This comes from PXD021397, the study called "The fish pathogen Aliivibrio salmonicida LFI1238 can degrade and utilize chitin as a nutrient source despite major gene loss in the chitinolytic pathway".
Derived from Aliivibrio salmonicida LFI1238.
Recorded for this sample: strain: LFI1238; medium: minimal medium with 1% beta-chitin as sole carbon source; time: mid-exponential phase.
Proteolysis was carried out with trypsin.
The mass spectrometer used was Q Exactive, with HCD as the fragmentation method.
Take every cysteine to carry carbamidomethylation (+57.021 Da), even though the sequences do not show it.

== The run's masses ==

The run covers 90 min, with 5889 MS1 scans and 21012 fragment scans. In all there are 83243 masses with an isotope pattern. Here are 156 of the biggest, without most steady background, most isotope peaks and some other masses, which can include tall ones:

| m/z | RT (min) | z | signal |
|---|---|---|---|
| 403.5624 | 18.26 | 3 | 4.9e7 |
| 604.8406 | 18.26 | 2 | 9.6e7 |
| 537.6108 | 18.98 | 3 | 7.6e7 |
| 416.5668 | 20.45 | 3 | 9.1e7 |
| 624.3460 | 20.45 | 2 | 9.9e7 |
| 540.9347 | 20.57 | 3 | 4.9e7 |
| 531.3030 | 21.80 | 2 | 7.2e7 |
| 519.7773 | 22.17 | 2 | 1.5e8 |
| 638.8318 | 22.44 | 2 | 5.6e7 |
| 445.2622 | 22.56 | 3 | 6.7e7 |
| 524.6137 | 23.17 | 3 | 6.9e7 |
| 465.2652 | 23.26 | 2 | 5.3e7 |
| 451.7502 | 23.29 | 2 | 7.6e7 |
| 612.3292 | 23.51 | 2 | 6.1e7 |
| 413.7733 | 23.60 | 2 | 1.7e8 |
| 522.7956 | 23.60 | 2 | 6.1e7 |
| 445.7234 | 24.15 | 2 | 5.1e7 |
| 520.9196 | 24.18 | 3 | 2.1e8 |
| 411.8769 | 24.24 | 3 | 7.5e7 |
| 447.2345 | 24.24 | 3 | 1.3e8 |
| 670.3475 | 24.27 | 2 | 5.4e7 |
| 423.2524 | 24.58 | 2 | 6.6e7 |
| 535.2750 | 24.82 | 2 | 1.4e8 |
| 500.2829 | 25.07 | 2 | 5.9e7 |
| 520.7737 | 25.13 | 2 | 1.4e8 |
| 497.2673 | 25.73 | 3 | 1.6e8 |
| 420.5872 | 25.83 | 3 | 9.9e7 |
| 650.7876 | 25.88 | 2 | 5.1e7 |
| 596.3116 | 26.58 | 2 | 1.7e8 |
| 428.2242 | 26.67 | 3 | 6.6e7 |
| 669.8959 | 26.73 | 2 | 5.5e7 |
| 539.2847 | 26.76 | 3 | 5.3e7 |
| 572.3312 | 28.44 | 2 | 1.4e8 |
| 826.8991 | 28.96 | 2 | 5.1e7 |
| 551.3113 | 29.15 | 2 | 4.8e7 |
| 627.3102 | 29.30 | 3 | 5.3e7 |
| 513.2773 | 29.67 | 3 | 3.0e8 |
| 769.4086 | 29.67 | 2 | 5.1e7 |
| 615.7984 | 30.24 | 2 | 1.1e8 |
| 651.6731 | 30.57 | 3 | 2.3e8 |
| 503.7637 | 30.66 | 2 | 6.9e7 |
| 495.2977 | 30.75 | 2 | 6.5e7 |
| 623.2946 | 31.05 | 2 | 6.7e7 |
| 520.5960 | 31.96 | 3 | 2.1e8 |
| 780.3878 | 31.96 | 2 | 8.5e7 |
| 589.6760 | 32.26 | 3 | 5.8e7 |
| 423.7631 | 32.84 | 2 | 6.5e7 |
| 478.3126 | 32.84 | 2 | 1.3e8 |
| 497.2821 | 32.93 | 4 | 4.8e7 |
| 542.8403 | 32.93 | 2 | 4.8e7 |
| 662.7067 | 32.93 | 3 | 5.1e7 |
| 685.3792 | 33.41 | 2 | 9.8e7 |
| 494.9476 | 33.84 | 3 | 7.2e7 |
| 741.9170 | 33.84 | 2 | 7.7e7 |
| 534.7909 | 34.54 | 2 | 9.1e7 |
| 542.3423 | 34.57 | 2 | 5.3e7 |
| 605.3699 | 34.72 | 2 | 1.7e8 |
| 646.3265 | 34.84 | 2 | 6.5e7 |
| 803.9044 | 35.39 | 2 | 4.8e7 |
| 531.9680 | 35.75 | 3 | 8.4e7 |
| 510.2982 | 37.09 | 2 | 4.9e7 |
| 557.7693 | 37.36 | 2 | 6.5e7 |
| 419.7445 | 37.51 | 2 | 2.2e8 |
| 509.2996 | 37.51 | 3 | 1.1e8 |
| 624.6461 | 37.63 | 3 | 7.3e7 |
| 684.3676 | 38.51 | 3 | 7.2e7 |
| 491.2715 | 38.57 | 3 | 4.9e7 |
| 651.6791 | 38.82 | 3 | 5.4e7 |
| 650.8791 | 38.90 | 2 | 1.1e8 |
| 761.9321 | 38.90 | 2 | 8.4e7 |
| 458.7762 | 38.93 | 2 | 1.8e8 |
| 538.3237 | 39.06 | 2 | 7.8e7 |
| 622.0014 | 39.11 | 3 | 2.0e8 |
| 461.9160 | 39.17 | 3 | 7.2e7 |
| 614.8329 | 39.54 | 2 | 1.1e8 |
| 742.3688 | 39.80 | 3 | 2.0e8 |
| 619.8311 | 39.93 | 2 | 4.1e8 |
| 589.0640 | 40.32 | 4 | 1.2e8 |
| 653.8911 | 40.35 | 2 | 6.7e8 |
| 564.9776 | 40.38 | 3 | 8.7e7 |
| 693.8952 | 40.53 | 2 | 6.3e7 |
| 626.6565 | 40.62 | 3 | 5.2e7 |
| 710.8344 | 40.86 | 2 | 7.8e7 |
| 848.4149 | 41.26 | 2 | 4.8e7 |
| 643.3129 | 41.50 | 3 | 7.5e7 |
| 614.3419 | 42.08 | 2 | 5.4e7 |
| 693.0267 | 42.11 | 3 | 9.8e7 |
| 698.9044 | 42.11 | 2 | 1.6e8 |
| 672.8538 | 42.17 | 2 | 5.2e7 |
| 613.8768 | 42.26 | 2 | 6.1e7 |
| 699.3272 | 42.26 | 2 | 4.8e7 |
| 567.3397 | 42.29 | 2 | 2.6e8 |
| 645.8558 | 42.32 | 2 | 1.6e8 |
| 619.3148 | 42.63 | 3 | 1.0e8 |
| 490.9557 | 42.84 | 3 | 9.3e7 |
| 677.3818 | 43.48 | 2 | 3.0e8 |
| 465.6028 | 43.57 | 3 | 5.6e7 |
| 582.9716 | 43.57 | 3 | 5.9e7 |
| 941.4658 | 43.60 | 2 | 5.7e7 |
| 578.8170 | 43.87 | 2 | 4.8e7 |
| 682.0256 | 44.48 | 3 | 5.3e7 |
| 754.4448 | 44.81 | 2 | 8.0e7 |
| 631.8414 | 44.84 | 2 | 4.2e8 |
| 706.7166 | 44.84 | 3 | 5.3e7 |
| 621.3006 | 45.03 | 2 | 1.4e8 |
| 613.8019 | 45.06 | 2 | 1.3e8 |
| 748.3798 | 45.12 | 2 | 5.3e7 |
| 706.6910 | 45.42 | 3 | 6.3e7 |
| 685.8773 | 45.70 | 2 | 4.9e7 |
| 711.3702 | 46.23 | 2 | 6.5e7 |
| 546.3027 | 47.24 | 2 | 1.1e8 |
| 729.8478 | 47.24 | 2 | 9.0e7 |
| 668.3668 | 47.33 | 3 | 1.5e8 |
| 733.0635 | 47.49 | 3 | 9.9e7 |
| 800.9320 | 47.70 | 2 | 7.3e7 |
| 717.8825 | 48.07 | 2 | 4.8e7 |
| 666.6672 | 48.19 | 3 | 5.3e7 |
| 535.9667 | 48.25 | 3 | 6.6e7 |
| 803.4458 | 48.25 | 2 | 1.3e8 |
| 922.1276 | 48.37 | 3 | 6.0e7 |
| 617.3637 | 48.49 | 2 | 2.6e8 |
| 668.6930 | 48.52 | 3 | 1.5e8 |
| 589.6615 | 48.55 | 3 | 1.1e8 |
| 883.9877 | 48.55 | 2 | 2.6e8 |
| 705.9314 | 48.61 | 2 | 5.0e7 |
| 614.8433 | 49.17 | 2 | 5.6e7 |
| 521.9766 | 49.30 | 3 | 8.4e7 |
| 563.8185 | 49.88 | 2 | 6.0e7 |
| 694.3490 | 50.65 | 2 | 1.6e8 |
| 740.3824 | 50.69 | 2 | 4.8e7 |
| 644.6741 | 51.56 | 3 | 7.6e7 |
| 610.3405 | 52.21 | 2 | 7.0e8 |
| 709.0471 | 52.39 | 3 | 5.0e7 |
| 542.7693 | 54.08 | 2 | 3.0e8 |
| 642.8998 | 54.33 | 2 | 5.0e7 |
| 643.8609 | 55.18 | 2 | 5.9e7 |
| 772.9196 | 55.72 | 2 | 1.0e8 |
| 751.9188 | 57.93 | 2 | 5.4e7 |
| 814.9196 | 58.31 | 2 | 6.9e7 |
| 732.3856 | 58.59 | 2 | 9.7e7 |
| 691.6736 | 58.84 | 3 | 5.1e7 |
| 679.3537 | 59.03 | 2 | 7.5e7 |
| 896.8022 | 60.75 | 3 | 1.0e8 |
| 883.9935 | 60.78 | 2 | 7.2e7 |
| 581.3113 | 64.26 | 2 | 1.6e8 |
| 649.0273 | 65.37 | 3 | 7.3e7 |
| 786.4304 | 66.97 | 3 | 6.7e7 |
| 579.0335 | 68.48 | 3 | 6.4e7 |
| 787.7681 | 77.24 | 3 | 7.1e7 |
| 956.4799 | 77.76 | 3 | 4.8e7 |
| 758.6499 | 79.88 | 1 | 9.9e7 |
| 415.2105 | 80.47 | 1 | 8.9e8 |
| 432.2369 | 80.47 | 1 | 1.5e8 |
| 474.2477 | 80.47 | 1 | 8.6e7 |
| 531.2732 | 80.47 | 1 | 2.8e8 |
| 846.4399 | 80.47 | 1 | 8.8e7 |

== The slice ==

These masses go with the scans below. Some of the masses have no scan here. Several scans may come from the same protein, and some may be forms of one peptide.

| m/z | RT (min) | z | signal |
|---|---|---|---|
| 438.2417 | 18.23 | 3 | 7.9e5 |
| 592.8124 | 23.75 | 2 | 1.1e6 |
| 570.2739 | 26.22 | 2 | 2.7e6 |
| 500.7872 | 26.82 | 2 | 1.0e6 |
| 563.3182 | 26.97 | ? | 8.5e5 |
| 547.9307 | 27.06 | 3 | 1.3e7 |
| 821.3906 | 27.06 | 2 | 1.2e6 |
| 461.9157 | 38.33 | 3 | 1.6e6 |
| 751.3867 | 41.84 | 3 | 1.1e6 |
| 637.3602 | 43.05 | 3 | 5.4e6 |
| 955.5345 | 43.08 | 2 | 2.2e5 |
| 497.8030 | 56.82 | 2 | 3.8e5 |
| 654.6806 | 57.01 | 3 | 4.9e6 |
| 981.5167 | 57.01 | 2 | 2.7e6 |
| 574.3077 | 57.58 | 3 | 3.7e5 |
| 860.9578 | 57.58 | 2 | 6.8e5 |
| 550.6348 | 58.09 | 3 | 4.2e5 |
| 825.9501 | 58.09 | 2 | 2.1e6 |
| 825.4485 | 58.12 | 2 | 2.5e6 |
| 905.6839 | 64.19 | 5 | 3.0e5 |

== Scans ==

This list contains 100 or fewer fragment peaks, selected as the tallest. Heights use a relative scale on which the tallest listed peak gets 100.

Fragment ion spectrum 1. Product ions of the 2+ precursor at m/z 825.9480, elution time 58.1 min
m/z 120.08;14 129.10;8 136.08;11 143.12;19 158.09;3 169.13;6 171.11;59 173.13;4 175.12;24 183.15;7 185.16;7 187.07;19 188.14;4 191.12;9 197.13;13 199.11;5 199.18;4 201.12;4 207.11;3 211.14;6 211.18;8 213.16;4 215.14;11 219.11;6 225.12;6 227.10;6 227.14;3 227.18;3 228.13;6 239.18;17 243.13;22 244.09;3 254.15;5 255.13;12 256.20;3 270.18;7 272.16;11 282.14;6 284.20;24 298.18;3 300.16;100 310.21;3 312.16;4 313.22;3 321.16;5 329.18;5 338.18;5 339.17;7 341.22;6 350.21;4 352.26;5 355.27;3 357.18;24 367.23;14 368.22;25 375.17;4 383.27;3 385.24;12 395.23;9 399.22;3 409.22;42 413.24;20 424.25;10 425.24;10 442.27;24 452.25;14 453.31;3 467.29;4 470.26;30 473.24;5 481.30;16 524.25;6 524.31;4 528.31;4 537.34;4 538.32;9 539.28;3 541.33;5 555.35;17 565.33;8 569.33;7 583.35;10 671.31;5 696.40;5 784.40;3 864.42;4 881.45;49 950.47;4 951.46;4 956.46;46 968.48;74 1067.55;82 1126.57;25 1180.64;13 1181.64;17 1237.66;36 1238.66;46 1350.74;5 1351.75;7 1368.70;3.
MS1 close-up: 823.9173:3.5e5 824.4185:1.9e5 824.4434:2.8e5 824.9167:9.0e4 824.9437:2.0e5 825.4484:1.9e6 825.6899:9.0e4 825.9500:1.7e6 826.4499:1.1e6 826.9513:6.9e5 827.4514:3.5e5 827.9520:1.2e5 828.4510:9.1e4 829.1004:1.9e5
What each peak is: 175.12: y(1), 338.18: y(2), 409.22: y(3), 524.25: y(4), 671.31: y(5), 784.40: y(6), 881.45: y(7), 968.48: y(8), 1067.55: y(9), 1180.64: y(10), 1237.66: y(11), 1350.74: y(12), 171.11: b(2), 300.16: b(3), 413.24: b(4), 470.26: b(5), 583.35: b(6), 158.09: y(1)-17, 321.16: y(2)-17, 864.42: y(7)-17, 950.47: y(8)-18, 951.46: y(8)-17, 282.14: b(3)-18, 395.23: b(4)-18, 452.25: b(5)-18, 565.33: b(6)-18, 143.12: a(2), 272.16: a(3), 385.24: a(4), 442.27: a(5), 555.35: a(6), 183.15: int(PL-28), 185.16: int(IV-28), 187.07: int(GE), 211.14: int(PL), 213.16: int(IV), 215.14: int(EL-28), 225.12: int(EL-18), 243.13: int(EL), 270.18: int(GIV), 284.20: int(LGI), 298.18: int(SPL), 357.18: int(GELG), 383.27: int(LGIV), 473.24: int(PLFD), 120.08: F immonium, 136.08: Y immonium, 1181.64: y(10) iso1, 1238.66: y(11) iso1, 1351.75: y(12) iso1
Match: LGELGIVSPLFDAYR isolated at M+1 - almost certain

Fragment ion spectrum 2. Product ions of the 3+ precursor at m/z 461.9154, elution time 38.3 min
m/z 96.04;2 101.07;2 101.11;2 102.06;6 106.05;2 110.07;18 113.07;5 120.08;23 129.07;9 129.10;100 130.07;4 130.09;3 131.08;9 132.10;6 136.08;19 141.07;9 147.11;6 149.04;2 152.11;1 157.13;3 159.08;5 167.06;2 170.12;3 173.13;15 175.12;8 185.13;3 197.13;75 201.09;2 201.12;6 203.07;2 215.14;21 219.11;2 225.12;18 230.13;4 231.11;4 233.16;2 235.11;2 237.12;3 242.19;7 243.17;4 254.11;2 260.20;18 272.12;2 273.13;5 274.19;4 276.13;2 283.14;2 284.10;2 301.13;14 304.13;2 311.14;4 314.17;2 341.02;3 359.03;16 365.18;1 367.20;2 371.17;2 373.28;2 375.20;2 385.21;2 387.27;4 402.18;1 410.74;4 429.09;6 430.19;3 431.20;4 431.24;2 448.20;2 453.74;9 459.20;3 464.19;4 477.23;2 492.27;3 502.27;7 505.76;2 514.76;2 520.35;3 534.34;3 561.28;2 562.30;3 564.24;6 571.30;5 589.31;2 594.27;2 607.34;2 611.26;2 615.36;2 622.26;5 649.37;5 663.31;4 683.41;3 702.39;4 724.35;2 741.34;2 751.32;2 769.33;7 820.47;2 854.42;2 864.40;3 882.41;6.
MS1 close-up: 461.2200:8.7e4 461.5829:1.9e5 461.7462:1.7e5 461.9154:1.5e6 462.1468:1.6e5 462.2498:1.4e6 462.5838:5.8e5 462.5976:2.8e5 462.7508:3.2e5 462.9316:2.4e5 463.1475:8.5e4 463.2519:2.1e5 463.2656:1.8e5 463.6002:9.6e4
What each peak is: 132.10: y(1), 260.20: y(2), 373.28: y(3), 520.35: y(4), 683.41: y(5), 820.47: y(6), 410.74: y(6)^2, 492.27: y(7)^2, 571.30: y(9)^2, 242.19: y(2)-18, 243.17: y(2)-17, 562.30: y(9)-18^2, 225.12: b(2)-18, 102.06: a(1), 215.14: a(2), 402.18: int(TYH), 448.20: int(HYF), 459.20: int(GTYH), 464.19: int(YHY), 561.28: int(HYFL), 611.26: int(YHYF), 101.11: K immonium, 110.07: H immonium, 120.08: F immonium, 136.08: Y immonium
Match: ELGTYHYFLKL - almost certain

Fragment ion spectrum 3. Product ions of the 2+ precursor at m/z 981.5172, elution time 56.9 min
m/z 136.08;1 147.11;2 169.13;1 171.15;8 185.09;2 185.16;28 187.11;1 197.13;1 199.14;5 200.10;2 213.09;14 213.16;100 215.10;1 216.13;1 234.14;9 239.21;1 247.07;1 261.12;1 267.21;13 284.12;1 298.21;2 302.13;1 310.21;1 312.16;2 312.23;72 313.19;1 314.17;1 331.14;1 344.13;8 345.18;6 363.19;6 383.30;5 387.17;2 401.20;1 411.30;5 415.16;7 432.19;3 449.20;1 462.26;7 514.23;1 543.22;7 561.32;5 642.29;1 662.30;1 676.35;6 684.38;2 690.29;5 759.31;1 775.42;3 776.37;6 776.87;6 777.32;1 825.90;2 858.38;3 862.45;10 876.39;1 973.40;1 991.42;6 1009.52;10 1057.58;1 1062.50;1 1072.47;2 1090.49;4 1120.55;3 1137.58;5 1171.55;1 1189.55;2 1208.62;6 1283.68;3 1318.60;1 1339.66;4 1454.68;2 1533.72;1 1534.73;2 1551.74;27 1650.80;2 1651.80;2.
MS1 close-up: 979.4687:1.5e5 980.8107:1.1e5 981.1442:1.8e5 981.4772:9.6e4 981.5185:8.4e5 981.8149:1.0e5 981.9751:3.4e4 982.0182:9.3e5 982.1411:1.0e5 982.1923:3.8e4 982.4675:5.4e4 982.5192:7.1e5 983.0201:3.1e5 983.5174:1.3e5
What each peak is: 147.11: y(1), 234.14: y(2), 363.19: y(3), 462.26: y(4), 561.32: y(5), 676.35: y(6), 775.42: y(7), 862.45: y(8), 1009.52: y(9), 1137.58: y(10), 1208.62: y(11), 1339.66: y(12), 1454.68: y(13), 1551.74: y(14), 776.37: y(14)^2, 1650.80: y(15), 825.90: y(15)^2, 213.16: b(2), 312.23: b(3), 411.30: b(4), 216.13: y(2)-18, 345.18: y(3)-18, 1120.55: y(10)-17, 1533.72: y(14)-18, 185.16: a(2), 383.30: a(4), 169.13: int(VP-28), 171.15: int(VV-28), 185.09: int(PD-28), 187.11: int(SV), 197.13: int(VP), 199.14: int(VV), 200.10: int(AQ), 213.09: int(PD), 215.10: int(VD), 247.07: int(DM), 284.12: int(SVD-18), 302.13: int(SVD), 312.16: int(VPD), 314.17: int(VDV), 331.14: int(MAQ), 344.13: int(PDM), 401.20: int(SVDV), 415.16: int(PDMA), 449.20: int(FSVD), 543.22: int(PDMAQ), 690.29: int(PDMAQF), 776.87: y(14)^2 iso1, 1534.73: y(14)-18 iso1, 1651.80: y(15) iso1
Match: VLVVPDMAQFSVDVVESK - almost certain

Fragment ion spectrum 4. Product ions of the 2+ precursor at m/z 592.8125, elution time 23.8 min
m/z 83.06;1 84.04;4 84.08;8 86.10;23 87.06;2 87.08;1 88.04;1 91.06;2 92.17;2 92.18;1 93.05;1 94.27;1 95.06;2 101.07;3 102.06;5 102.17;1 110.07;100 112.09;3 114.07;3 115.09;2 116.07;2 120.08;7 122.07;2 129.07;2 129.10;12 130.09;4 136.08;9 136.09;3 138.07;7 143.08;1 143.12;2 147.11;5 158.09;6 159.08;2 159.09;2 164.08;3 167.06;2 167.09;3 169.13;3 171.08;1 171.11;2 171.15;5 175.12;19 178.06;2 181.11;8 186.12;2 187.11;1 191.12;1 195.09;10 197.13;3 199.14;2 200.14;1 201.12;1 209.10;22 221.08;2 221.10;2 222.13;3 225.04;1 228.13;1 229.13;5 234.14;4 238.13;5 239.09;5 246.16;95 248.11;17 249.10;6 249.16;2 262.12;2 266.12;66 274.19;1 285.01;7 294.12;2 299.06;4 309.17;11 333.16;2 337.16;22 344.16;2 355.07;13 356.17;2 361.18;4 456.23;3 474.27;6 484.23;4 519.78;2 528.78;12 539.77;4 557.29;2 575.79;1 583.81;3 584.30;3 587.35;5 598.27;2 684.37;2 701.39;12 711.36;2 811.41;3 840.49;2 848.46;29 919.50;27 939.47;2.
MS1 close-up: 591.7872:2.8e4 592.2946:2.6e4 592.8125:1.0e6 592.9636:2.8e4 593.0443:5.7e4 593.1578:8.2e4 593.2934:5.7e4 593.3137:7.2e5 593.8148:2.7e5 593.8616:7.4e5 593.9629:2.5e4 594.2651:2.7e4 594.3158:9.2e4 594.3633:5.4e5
What each peak is: 175.12: y(1), 246.16: y(2), 361.18: y(3), 474.27: y(4), 587.35: y(5), 701.39: y(6), 848.46: y(7), 919.50: y(8), 528.78: y(9)^2, 557.29: y(10)^2, 129.07: b(2), 266.12: b(3), 337.16: b(4), 484.23: b(5), 598.27: b(6), 711.36: b(7), 939.47: b(9), 158.09: y(1)-17, 229.13: y(2)-17, 344.16: y(3)-17, 684.37: y(6)-17, 519.78: y(9)-18^2, 248.11: b(3)-18, 101.07: a(2), 238.13: a(3), 309.17: a(4), 456.23: a(5), 583.81: precursor-18^2, 584.30: precursor-17^2, 167.09: int(GH-28), 181.11: int(HA-28), 195.09: int(GH), 200.14: int(NL-28), 209.10: int(HA), 228.13: int(NL), 262.12: int(FN), 333.16: int(AFN), 356.17: int(HAF), 86.10: L/I immonium, 87.06: N immonium, 88.04: D immonium, 110.07: H immonium, 112.09: R-17 immonium, 120.08: F immonium
Match: AGHAFNLLDAR - almost certain

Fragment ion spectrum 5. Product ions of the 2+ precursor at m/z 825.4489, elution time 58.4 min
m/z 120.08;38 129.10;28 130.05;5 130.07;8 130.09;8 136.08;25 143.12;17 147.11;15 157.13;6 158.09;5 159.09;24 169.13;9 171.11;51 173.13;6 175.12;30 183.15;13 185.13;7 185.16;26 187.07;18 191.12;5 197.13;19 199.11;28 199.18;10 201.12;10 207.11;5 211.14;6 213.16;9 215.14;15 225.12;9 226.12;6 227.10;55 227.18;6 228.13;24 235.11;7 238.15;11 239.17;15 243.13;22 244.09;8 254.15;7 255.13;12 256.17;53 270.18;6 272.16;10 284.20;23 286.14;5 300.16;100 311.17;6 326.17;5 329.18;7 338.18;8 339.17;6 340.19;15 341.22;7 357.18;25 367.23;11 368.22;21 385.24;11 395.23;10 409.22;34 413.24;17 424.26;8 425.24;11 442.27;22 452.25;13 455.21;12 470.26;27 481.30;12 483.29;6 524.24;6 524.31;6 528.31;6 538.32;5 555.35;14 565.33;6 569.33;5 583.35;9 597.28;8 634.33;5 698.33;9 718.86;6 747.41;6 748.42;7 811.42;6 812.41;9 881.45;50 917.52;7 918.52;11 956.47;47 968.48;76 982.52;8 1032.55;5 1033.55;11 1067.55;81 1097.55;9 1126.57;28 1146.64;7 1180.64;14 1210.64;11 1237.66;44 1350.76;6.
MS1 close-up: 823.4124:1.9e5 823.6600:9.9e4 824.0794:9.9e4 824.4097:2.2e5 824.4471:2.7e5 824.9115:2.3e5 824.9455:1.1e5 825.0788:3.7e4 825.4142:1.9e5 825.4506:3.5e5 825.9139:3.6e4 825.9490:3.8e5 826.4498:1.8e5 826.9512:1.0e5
What each peak is: 175.12: y(1), 338.18: y(2), 409.22: y(3), 524.24: y(4), 881.45: y(7), 968.48: y(8), 1067.55: y(9), 1180.64: y(10), 1237.66: y(11), 171.11: b(2), 300.16: b(3), 413.24: b(4), 470.26: b(5), 583.35: b(6), 158.09: y(1)-17, 395.23: b(4)-18, 452.25: b(5)-18, 565.33: b(6)-18, 143.12: a(2), 272.16: a(3), 385.24: a(4), 442.27: a(5), 555.35: a(6), 183.15: int(PL-28), 185.16: int(IV-28), 187.07: int(GE), 207.11: int(AY-28), 211.14: int(PL), 213.16: int(IV), 215.14: int(EL-28), 225.12: int(EL-18), 235.11: int(AY), 243.13: int(EL), 270.18: int(GIV), 284.20: int(LGI), 357.18: int(GELG), 120.08: F immonium, 136.08: Y immonium
Match: LGELGIVSPLFDAYR - almost certain

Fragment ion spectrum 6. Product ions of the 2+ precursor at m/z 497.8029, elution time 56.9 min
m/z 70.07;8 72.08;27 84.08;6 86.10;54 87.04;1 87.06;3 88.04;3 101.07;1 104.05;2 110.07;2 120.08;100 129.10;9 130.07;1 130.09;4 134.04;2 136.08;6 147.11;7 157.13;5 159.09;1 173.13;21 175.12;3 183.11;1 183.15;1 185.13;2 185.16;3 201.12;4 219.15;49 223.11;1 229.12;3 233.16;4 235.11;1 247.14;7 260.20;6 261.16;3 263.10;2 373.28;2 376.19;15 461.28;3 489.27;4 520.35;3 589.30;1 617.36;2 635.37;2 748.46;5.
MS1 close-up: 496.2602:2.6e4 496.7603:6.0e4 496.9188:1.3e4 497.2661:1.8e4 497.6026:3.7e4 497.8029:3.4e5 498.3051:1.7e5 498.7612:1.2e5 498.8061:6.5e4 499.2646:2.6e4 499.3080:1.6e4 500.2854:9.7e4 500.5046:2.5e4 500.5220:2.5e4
What each peak is: 147.11: y(1), 260.20: y(2), 373.28: y(3), 520.35: y(4), 635.37: y(5), 748.46: y(6), 247.14: b(2), 129.10: y(1)-18, 130.09: y(1)-17, 617.36: y(5)-18, 219.15: a(2), 201.12: int(LD-28), 229.12: int(LD), 233.16: int(FL-28), 235.11: int(DF-28), 261.16: int(FL), 263.10: int(DF), 376.19: int(LDF), 489.27: int(LDFL), 72.08: V immonium, 84.08: K-17 immonium, 86.10: L/I immonium, 88.04: D immonium, 120.08: F immonium
Match: FVLDFLIK - almost certain

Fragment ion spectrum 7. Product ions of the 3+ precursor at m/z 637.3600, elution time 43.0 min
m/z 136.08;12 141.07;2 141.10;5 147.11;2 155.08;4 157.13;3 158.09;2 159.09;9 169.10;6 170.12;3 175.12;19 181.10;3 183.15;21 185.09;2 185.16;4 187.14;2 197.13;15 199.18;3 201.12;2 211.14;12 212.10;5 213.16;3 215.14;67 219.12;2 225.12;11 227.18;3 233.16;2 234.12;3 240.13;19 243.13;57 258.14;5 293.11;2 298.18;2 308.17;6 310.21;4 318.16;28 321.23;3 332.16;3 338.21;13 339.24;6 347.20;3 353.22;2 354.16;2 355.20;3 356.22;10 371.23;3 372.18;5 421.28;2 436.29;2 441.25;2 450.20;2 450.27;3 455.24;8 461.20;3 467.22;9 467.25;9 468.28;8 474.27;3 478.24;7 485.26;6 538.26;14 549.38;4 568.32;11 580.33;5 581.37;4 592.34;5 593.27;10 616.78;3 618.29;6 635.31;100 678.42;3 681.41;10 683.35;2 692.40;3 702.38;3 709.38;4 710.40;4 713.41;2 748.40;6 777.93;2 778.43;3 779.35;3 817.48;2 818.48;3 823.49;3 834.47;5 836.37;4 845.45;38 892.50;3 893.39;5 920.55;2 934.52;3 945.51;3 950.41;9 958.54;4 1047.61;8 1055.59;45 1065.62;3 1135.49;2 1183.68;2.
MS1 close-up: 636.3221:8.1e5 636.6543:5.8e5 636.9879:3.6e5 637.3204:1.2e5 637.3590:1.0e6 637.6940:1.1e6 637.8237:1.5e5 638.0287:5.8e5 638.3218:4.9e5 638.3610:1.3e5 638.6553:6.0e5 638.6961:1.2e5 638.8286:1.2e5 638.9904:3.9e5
What each peak is: 175.12: y(1), 467.22: y(3), 538.26: y(4), 635.31: y(5), 318.16: y(5)^2, 748.40: y(6), 845.45: y(7), 958.54: y(8), 1055.59: y(9), 1183.68: y(10), 592.34: y(10)^2, 713.41: y(12)^2, 777.93: y(13)^2, 834.47: y(14)^2, 243.13: b(2), 356.22: b(3), 485.26: b(4), 1065.62: b(9), 158.09: y(1)-17, 450.20: y(3)-17, 618.29: y(5)-17, 225.12: b(2)-18, 338.21: b(3)-18, 467.25: b(4)-18, 580.33: b(5)-18, 709.38: b(6)-18, 934.52: b(8)-18, 1047.61: b(9)-18, 215.14: a(2), 141.10: int(PA-28), 169.10: int(PA), 183.15: int(PL-28), 199.18: int(LL-28), 211.14: int(PL), 227.18: int(LL), 240.13: int(EK-18), 258.14: int(EK), 293.11: int(YE), 332.16: int(PAY), 339.24: int(KPL), 353.22: int(LEK-18), 354.16: int(ELE-18), 355.20: int(EKP), 371.23: int(LEK), 372.18: int(ELE), 421.28: int(PLPL), 436.29: int(KPLP), 461.20: int(PAYE), 468.28: int(LEKP), 136.08: Y immonium, 778.43: y(13)^2 iso1
Match: ELLELEKPLPLPAYER - almost certain

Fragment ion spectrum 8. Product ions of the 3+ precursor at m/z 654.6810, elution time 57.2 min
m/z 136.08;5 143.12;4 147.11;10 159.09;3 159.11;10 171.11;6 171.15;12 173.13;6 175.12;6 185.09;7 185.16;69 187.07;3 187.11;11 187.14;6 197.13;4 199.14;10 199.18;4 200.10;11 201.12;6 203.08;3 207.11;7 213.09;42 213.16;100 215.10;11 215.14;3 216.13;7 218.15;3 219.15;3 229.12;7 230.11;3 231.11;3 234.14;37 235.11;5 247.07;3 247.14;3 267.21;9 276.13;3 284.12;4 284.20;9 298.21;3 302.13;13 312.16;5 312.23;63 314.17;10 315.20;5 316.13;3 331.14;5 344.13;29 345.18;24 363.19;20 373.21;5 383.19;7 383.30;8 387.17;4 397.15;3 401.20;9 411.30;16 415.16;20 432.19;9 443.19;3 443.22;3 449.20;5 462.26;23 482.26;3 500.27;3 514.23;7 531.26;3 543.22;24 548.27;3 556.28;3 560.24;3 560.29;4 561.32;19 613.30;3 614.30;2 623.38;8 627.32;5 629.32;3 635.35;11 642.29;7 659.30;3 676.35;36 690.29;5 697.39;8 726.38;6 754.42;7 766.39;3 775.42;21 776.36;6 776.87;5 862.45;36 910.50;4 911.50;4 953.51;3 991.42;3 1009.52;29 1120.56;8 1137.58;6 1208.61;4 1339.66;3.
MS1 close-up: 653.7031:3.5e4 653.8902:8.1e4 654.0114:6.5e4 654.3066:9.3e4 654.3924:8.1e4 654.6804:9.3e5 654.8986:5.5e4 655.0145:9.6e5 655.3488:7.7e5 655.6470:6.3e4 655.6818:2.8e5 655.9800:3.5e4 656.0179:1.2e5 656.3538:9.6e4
Same neutral mass as scan 3, at another charge and at about the same time. The peaks in common include that scan's y(5), y(6), y(7), y(8), y(9), y(10), y(11) and y(12).
What each peak is: 147.11: y(1), 234.14: y(2), 363.19: y(3), 462.26: y(4), 561.32: y(5), 676.35: y(6), 775.42: y(7), 862.45: y(8), 1009.52: y(9), 1137.58: y(10), 1208.61: y(11), 1339.66: y(12), 213.16: b(2), 312.23: b(3), 411.30: b(4), 623.38: b(6), 754.42: b(7), 953.51: b(9), 216.13: y(2)-18, 345.18: y(3)-18, 1120.56: y(10)-17, 560.29: y(10)-18^2, 185.16: a(2), 383.30: a(4), 159.11: int(SV-28), 171.15: int(VV-28), 185.09: int(PD-28), 187.11: int(SV), 197.13: int(VP), 199.14: int(VV), 200.10: int(AQ), 201.12: int(VE-28), 203.08: int(MA), 207.11: int(FS-28), 213.09: int(PD), 215.10: int(VD), 229.12: int(VE), 235.11: int(FS), 247.07: int(DM), 276.13: int(QF), 284.12: int(SVD-18), 302.13: int(SVD), 312.16: int(VPD), 314.17: int(VDV), 331.14: int(MAQ), 344.13: int(PDM), 401.20: int(SVDV), 415.16: int(PDMA), 443.19: int(VPDM), 443.22: int(DVVE), 449.20: int(FSVD), 543.22: int(PDMAQ), 690.29: int(PDMAQF)
Match: VLVVPDMAQFSVDVVESK - almost certain

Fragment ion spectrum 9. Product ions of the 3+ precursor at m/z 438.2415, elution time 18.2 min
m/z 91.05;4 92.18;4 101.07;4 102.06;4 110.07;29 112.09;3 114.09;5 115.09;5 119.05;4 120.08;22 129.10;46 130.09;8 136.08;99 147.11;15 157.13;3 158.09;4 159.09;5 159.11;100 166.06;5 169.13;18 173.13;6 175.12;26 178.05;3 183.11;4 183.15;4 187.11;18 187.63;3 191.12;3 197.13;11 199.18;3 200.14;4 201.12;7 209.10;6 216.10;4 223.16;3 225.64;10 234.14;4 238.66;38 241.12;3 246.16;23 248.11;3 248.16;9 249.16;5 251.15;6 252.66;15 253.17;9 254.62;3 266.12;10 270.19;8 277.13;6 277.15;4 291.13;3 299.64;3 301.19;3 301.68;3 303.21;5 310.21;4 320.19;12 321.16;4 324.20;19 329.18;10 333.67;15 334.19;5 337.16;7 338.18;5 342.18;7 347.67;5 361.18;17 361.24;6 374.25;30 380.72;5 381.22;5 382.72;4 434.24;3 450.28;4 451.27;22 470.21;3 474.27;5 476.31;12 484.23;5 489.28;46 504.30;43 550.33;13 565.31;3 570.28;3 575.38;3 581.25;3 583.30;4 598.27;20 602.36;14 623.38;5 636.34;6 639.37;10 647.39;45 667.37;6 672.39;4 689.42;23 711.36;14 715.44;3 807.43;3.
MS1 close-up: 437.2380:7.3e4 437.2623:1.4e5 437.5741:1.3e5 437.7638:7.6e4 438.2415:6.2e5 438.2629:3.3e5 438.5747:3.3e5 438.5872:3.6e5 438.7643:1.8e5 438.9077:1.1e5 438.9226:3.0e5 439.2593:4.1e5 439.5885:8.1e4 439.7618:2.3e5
Against scan 4, the neutral mass is about 128.09 Da heavier. The peaks in common include scan 4's b(3), b(4), b(5), b(6) and b(7). Moved by the same mass: that scan's y(1) to 303.21 (y(2) here), y(2) to 374.25 (y(3) here), y(3) to 489.28 (y(4) here), y(4) to 602.36 (y(5) here), y(5) to 715.44 (y(6) here).
What each peak is: 147.11: y(1), 303.21: y(2), 374.25: y(3), 187.63: y(3)^2, 489.28: y(4), 602.36: y(5), 301.68: y(5)^2, 715.44: y(6), 266.12: b(3), 337.16: b(4), 484.23: b(5), 598.27: b(6), 299.64: b(6)^2, 711.36: b(7), 129.10: y(1)-18, 130.09: y(1)-17, 248.11: b(3)-18, 581.25: b(6)-17, 291.13: b(6)-17^2, 347.67: b(7)-17^2, 101.07: a(2), 570.28: a(6), 470.21: int(HAFN), 110.07: H immonium, 112.09: R-17 immonium, 120.08: F immonium
Match: AGHAFNLLDARK - almost certain
Probable co-eluting peptide: LRPHYPVLYR, charge 3, m/z 438.59; its peaks: 175.12: y(1), 270.19: b(2), 338.18: y(2), 451.27: y(3), 504.30: b(4), 550.33: y(4), 647.39: y(5), 667.37: b(5)

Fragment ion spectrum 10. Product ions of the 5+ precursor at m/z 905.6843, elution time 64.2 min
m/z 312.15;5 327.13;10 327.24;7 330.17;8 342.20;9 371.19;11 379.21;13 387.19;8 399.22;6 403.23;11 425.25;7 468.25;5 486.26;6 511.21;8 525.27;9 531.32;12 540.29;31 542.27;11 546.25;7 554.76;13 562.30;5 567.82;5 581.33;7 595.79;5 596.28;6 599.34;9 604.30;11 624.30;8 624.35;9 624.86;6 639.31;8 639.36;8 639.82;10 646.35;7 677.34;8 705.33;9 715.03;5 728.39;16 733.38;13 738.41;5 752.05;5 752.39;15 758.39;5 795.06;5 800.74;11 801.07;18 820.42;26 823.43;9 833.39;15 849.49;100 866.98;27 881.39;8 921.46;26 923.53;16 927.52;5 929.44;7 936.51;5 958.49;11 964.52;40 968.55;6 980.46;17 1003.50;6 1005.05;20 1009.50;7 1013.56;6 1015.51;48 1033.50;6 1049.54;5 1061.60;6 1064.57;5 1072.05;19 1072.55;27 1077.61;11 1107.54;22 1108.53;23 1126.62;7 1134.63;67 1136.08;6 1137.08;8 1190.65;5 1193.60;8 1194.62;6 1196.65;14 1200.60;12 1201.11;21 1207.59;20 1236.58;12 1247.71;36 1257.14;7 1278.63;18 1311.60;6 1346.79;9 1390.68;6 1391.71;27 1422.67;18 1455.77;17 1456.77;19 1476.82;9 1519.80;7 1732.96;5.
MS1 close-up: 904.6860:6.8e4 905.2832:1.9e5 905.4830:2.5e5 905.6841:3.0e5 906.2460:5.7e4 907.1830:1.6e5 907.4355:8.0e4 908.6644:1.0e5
What each peak is: 403.23: y(3), 540.29: y(4), 639.36: y(5), 849.49: y(7), 425.25: y(7)^2, 964.52: y(8), 1077.61: y(9), 1134.63: y(10), 567.82: y(10)^2, 1247.71: y(11), 624.35: y(11)^2, 1346.79: y(12), 738.41: y(13)^2, 1732.96: y(16), 866.98: y(16)^2, 923.53: y(17)^2, 1005.05: y(18)^2, 1061.60: y(19)^2, 379.21: b(3), 542.27: b(4), 705.33: b(5), 833.39: b(6), 980.46: b(7), 1108.53: b(8), 554.76: b(8)^2, 1207.59: b(9), 604.30: b(9)^2, 1278.63: b(10), 639.82: b(10)^2, 1391.71: b(11), 1519.80: b(12), 958.49: b(16)^2, 1015.51: b(17)^2, 677.34: b(17)^3, 1072.05: b(18)^2, 715.03: b(18)^3, 1136.08: b(19)^2, 1200.60: b(20)^2, 800.74: b(20)^3, 1257.14: b(21)^2, 546.25: b(8)-17^2, 595.79: b(9)-17^2, 312.15: int(SLE-18), 327.13: int(PDN), 330.17: int(SLE), 342.20: int(LEV), 371.19: int(IQE), 387.19: int(GSLE), 399.22: int(EVLG), 511.21: int(PSPDN), 562.30: int(PLVHD), 624.30: int(PSPDNI), 801.07: b(20)^3 iso1, 1072.55: b(18)^2 iso1, 1201.11: b(20)^2 iso1
Match: LQHYYQFQVALKPSPDNIQELYLGSLEVLGIDPLVHDIR isolated at M+3 - almost certain

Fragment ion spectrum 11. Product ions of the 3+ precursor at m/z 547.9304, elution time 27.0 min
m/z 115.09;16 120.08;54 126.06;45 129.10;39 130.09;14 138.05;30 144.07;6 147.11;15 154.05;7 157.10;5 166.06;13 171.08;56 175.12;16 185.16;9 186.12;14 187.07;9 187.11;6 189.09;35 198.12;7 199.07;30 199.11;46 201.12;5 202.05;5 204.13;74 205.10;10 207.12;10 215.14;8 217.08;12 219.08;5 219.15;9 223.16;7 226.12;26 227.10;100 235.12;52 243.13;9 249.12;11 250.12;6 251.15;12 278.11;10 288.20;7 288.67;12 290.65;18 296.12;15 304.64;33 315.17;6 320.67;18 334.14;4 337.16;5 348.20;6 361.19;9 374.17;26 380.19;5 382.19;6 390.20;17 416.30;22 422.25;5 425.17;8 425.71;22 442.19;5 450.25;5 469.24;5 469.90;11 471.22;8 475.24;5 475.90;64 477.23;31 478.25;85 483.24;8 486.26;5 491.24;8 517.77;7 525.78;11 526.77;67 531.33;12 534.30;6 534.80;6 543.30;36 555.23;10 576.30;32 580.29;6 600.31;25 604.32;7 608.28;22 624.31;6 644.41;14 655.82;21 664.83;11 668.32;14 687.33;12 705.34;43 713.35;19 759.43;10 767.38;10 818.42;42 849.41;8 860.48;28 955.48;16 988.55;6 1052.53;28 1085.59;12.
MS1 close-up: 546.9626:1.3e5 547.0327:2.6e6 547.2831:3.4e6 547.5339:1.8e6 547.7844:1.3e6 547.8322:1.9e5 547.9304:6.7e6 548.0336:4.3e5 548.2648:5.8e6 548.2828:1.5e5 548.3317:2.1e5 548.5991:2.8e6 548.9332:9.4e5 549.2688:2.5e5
What each peak is: 147.11: y(1), 204.13: y(2), 390.20: y(4), 477.23: y(5), 576.30: y(6), 705.34: y(7), 818.42: y(8), 955.48: y(9), 478.25: y(9)^2, 1052.53: y(10), 526.77: y(10)^2, 600.31: y(11)^2, 664.83: y(12)^2, 713.35: y(13)^2, 475.90: y(13)^3, 217.08: b(2), 129.10: y(1)-18, 130.09: y(1)-17, 186.12: y(2)-18, 187.11: y(2)-17, 315.17: y(3)-18, 687.33: y(7)-18, 469.24: y(9)-18^2, 517.77: y(10)-18^2, 655.82: y(12)-18^2, 199.07: b(2)-18, 296.12: b(3)-18, 425.17: b(4)-18, 189.09: a(2), 348.20: int(PHL), 374.17: int(PEF), 380.19: int(HLE), 382.19: int(FPH), 471.22: int(PEFP), 608.28: int(PEFPH), 120.08: F immonium
Match: ESPEFPHLEVSGEGK - almost certain

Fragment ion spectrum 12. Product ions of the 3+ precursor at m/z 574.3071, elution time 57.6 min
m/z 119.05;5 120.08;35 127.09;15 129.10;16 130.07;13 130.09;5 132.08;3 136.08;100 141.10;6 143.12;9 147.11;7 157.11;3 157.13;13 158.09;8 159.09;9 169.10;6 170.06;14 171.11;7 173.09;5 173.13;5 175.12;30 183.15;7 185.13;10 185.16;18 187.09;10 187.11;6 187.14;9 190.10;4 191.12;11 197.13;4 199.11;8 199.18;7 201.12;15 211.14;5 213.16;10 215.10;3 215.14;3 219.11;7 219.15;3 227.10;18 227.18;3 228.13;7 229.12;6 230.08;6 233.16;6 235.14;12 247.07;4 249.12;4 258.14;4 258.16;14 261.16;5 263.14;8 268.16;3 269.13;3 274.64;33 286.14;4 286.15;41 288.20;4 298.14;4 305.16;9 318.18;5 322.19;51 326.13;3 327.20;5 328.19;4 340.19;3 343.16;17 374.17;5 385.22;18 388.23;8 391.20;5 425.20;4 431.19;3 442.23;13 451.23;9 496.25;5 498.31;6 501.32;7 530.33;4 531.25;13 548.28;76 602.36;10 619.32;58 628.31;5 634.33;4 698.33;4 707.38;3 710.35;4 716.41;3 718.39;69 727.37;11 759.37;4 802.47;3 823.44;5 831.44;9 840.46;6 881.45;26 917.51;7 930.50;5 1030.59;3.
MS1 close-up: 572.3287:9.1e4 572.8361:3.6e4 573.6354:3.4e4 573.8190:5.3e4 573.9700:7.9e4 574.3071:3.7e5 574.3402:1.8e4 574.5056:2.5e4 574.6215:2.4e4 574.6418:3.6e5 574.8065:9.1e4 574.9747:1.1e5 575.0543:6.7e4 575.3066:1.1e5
What each peak is: 175.12: y(1), 322.19: y(2), 451.23: y(3), 548.28: y(4), 274.64: y(4)^2, 619.32: y(5), 718.39: y(6), 881.45: y(7), 286.15: b(2), 385.22: b(3), 498.31: b(4), 727.37: b(6), 840.46: b(7), 157.11: y(1)-18, 158.09: y(1)-17, 305.16: y(2)-17, 531.25: y(4)-17, 710.35: b(6)-17, 823.44: b(7)-17, 258.16: a(2), 141.10: int(AP-28), 143.12: int(VA-28), 169.10: int(AP), 171.11: int(VA), 185.16: int(VL-28), 199.11: int(PE-28), 201.12: int(DL-28), 213.16: int(VL), 227.10: int(PE), 228.13: int(LN), 229.12: int(DL), 230.08: int(ND), 235.14: int(YV-28), 263.14: int(YV), 268.16: int(VAP), 298.14: int(APE), 327.20: int(VLN), 343.16: int(LND), 374.17: int(PEF), 442.23: int(VLND), 120.08: F immonium, 136.08: Y immonium, 159.09: W immonium
Match: VWVLNDLYVAPEFR - almost certain
Probable co-eluting peptide: ALMDVLAEQASHIDSLTINVR, charge 4, m/z 574.81; its peaks: 185.13: b(2), 388.23: y(3), 431.19: b(4), 501.32: y(4), 602.36: y(5), 802.47: y(7), 1030.59: y(9)

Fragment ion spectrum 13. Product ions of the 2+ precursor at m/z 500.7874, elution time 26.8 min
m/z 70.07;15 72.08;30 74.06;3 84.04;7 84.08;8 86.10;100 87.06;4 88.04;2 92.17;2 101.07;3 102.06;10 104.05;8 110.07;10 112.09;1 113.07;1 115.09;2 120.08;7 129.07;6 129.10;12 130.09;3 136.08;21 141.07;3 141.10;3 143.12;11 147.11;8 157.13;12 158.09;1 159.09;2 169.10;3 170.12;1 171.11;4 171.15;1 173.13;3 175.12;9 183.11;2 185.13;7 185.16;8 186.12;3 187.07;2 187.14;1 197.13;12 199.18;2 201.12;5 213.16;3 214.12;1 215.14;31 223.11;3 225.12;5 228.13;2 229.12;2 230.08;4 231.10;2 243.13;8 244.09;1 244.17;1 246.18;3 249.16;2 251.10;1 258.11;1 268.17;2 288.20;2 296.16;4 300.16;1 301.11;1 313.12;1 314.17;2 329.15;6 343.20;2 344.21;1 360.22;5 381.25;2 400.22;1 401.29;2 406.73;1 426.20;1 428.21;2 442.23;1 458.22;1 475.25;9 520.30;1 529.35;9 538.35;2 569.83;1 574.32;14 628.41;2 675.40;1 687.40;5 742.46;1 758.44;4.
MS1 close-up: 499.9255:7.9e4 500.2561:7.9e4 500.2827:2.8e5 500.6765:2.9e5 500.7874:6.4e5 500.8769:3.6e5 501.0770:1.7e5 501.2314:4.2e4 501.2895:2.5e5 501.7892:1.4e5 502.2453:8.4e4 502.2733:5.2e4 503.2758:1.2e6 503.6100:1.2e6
What each peak is: 147.11: y(1), 246.18: y(2), 360.22: y(3), 475.25: y(4), 574.32: y(5), 687.40: y(6), 344.21: y(6)^2, 758.44: y(7), 243.13: b(2), 314.17: b(3), 129.10: y(1)-18, 130.09: y(1)-17, 343.20: y(3)-17, 458.22: y(4)-17, 225.12: b(2)-18, 296.16: b(3)-18, 102.06: a(1), 215.14: a(2), 157.13: int(LA-28), 185.13: int(LA), 185.16: int(LV-28), 186.12: int(NV-28), 213.16: int(LV), 214.12: int(NV), 230.08: int(DN), 329.15: int(VDN), 428.21: int(VDNV), 442.23: int(LVDN), 72.08: V immonium, 84.04: E-18 immonium, 84.08: K-17 immonium, 86.10: L/I immonium, 87.06: N immonium, 88.04: D immonium
Match: ELALVDNVK - almost certain

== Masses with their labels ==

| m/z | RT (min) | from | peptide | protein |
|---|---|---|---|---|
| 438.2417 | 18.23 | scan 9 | AGHAFNLLDARK | glyQ |
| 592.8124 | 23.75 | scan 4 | AGHAFNLLDAR | glyQ |
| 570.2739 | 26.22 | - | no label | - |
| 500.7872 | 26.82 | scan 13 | ELALVDNVK | Acetyltransferase (B6EL59) |
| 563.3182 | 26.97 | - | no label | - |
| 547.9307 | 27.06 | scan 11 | ESPEFPHLEVSGEGK | Exported protein (B6EKP9) |
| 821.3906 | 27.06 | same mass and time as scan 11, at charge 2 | ESPEFPHLEVSGEGK | Exported protein (B6EKP9) |
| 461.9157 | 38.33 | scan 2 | ELGTYHYFLKL | Acetyltransferase (B6EL59) |
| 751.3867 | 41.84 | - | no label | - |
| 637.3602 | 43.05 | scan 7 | ELLELEKPLPLPAYER | glyQ |
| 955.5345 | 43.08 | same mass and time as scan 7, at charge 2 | ELLELEKPLPLPAYER | glyQ |
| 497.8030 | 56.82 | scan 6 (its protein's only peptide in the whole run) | FVLDFLIK | Glutamate-pyruvate aminotransferase AlaA (B6EJ54) (rests on one peptide) |
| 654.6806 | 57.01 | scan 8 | VLVVPDMAQFSVDVVESK | Exported protein (B6EKP9) |
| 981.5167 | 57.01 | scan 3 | VLVVPDMAQFSVDVVESK | Exported protein (B6EKP9) |
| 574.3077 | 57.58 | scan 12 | VWVLNDLYVAPEFR | Acetyltransferase (B6EL59) |
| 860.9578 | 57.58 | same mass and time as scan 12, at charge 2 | VWVLNDLYVAPEFR | Acetyltransferase (B6EL59) |
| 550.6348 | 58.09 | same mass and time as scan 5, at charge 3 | LGELGIVSPLFDAYR | Acetyltransferase (B6EL59) |
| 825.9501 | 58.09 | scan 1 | LGELGIVSPLFDAYR isolated at M+1 | Acetyltransferase (B6EL59) |
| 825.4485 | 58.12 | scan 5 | LGELGIVSPLFDAYR | Acetyltransferase (B6EL59) |
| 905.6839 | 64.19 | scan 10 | LQHYYQFQVALKPSPDNIQELYLGSLEVLGIDPLVHDIR isolated at M+3 | glyQ |

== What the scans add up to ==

- Scans 1, 2, 5, 12 and 13: 4 peptides of Acetyltransferase (VSAL_I1473, B6EL59). These scans cover residues 27-41, 96-109, 123-131 and 156-166 of its 166 residues.
- Scans 3, 8 and 11: 2 peptides of Exported protein (VSAL_I2545, B6EKP9). These scans cover residues 21-53 of its 231 residues.
- Scans 4, 7, 9 and 10: 4 peptides of Glycine--tRNA ligase alpha subunit (glyQ, B6EGT2). These scans cover residues 77-115, 232-247 and 251-262 of its 310 residues.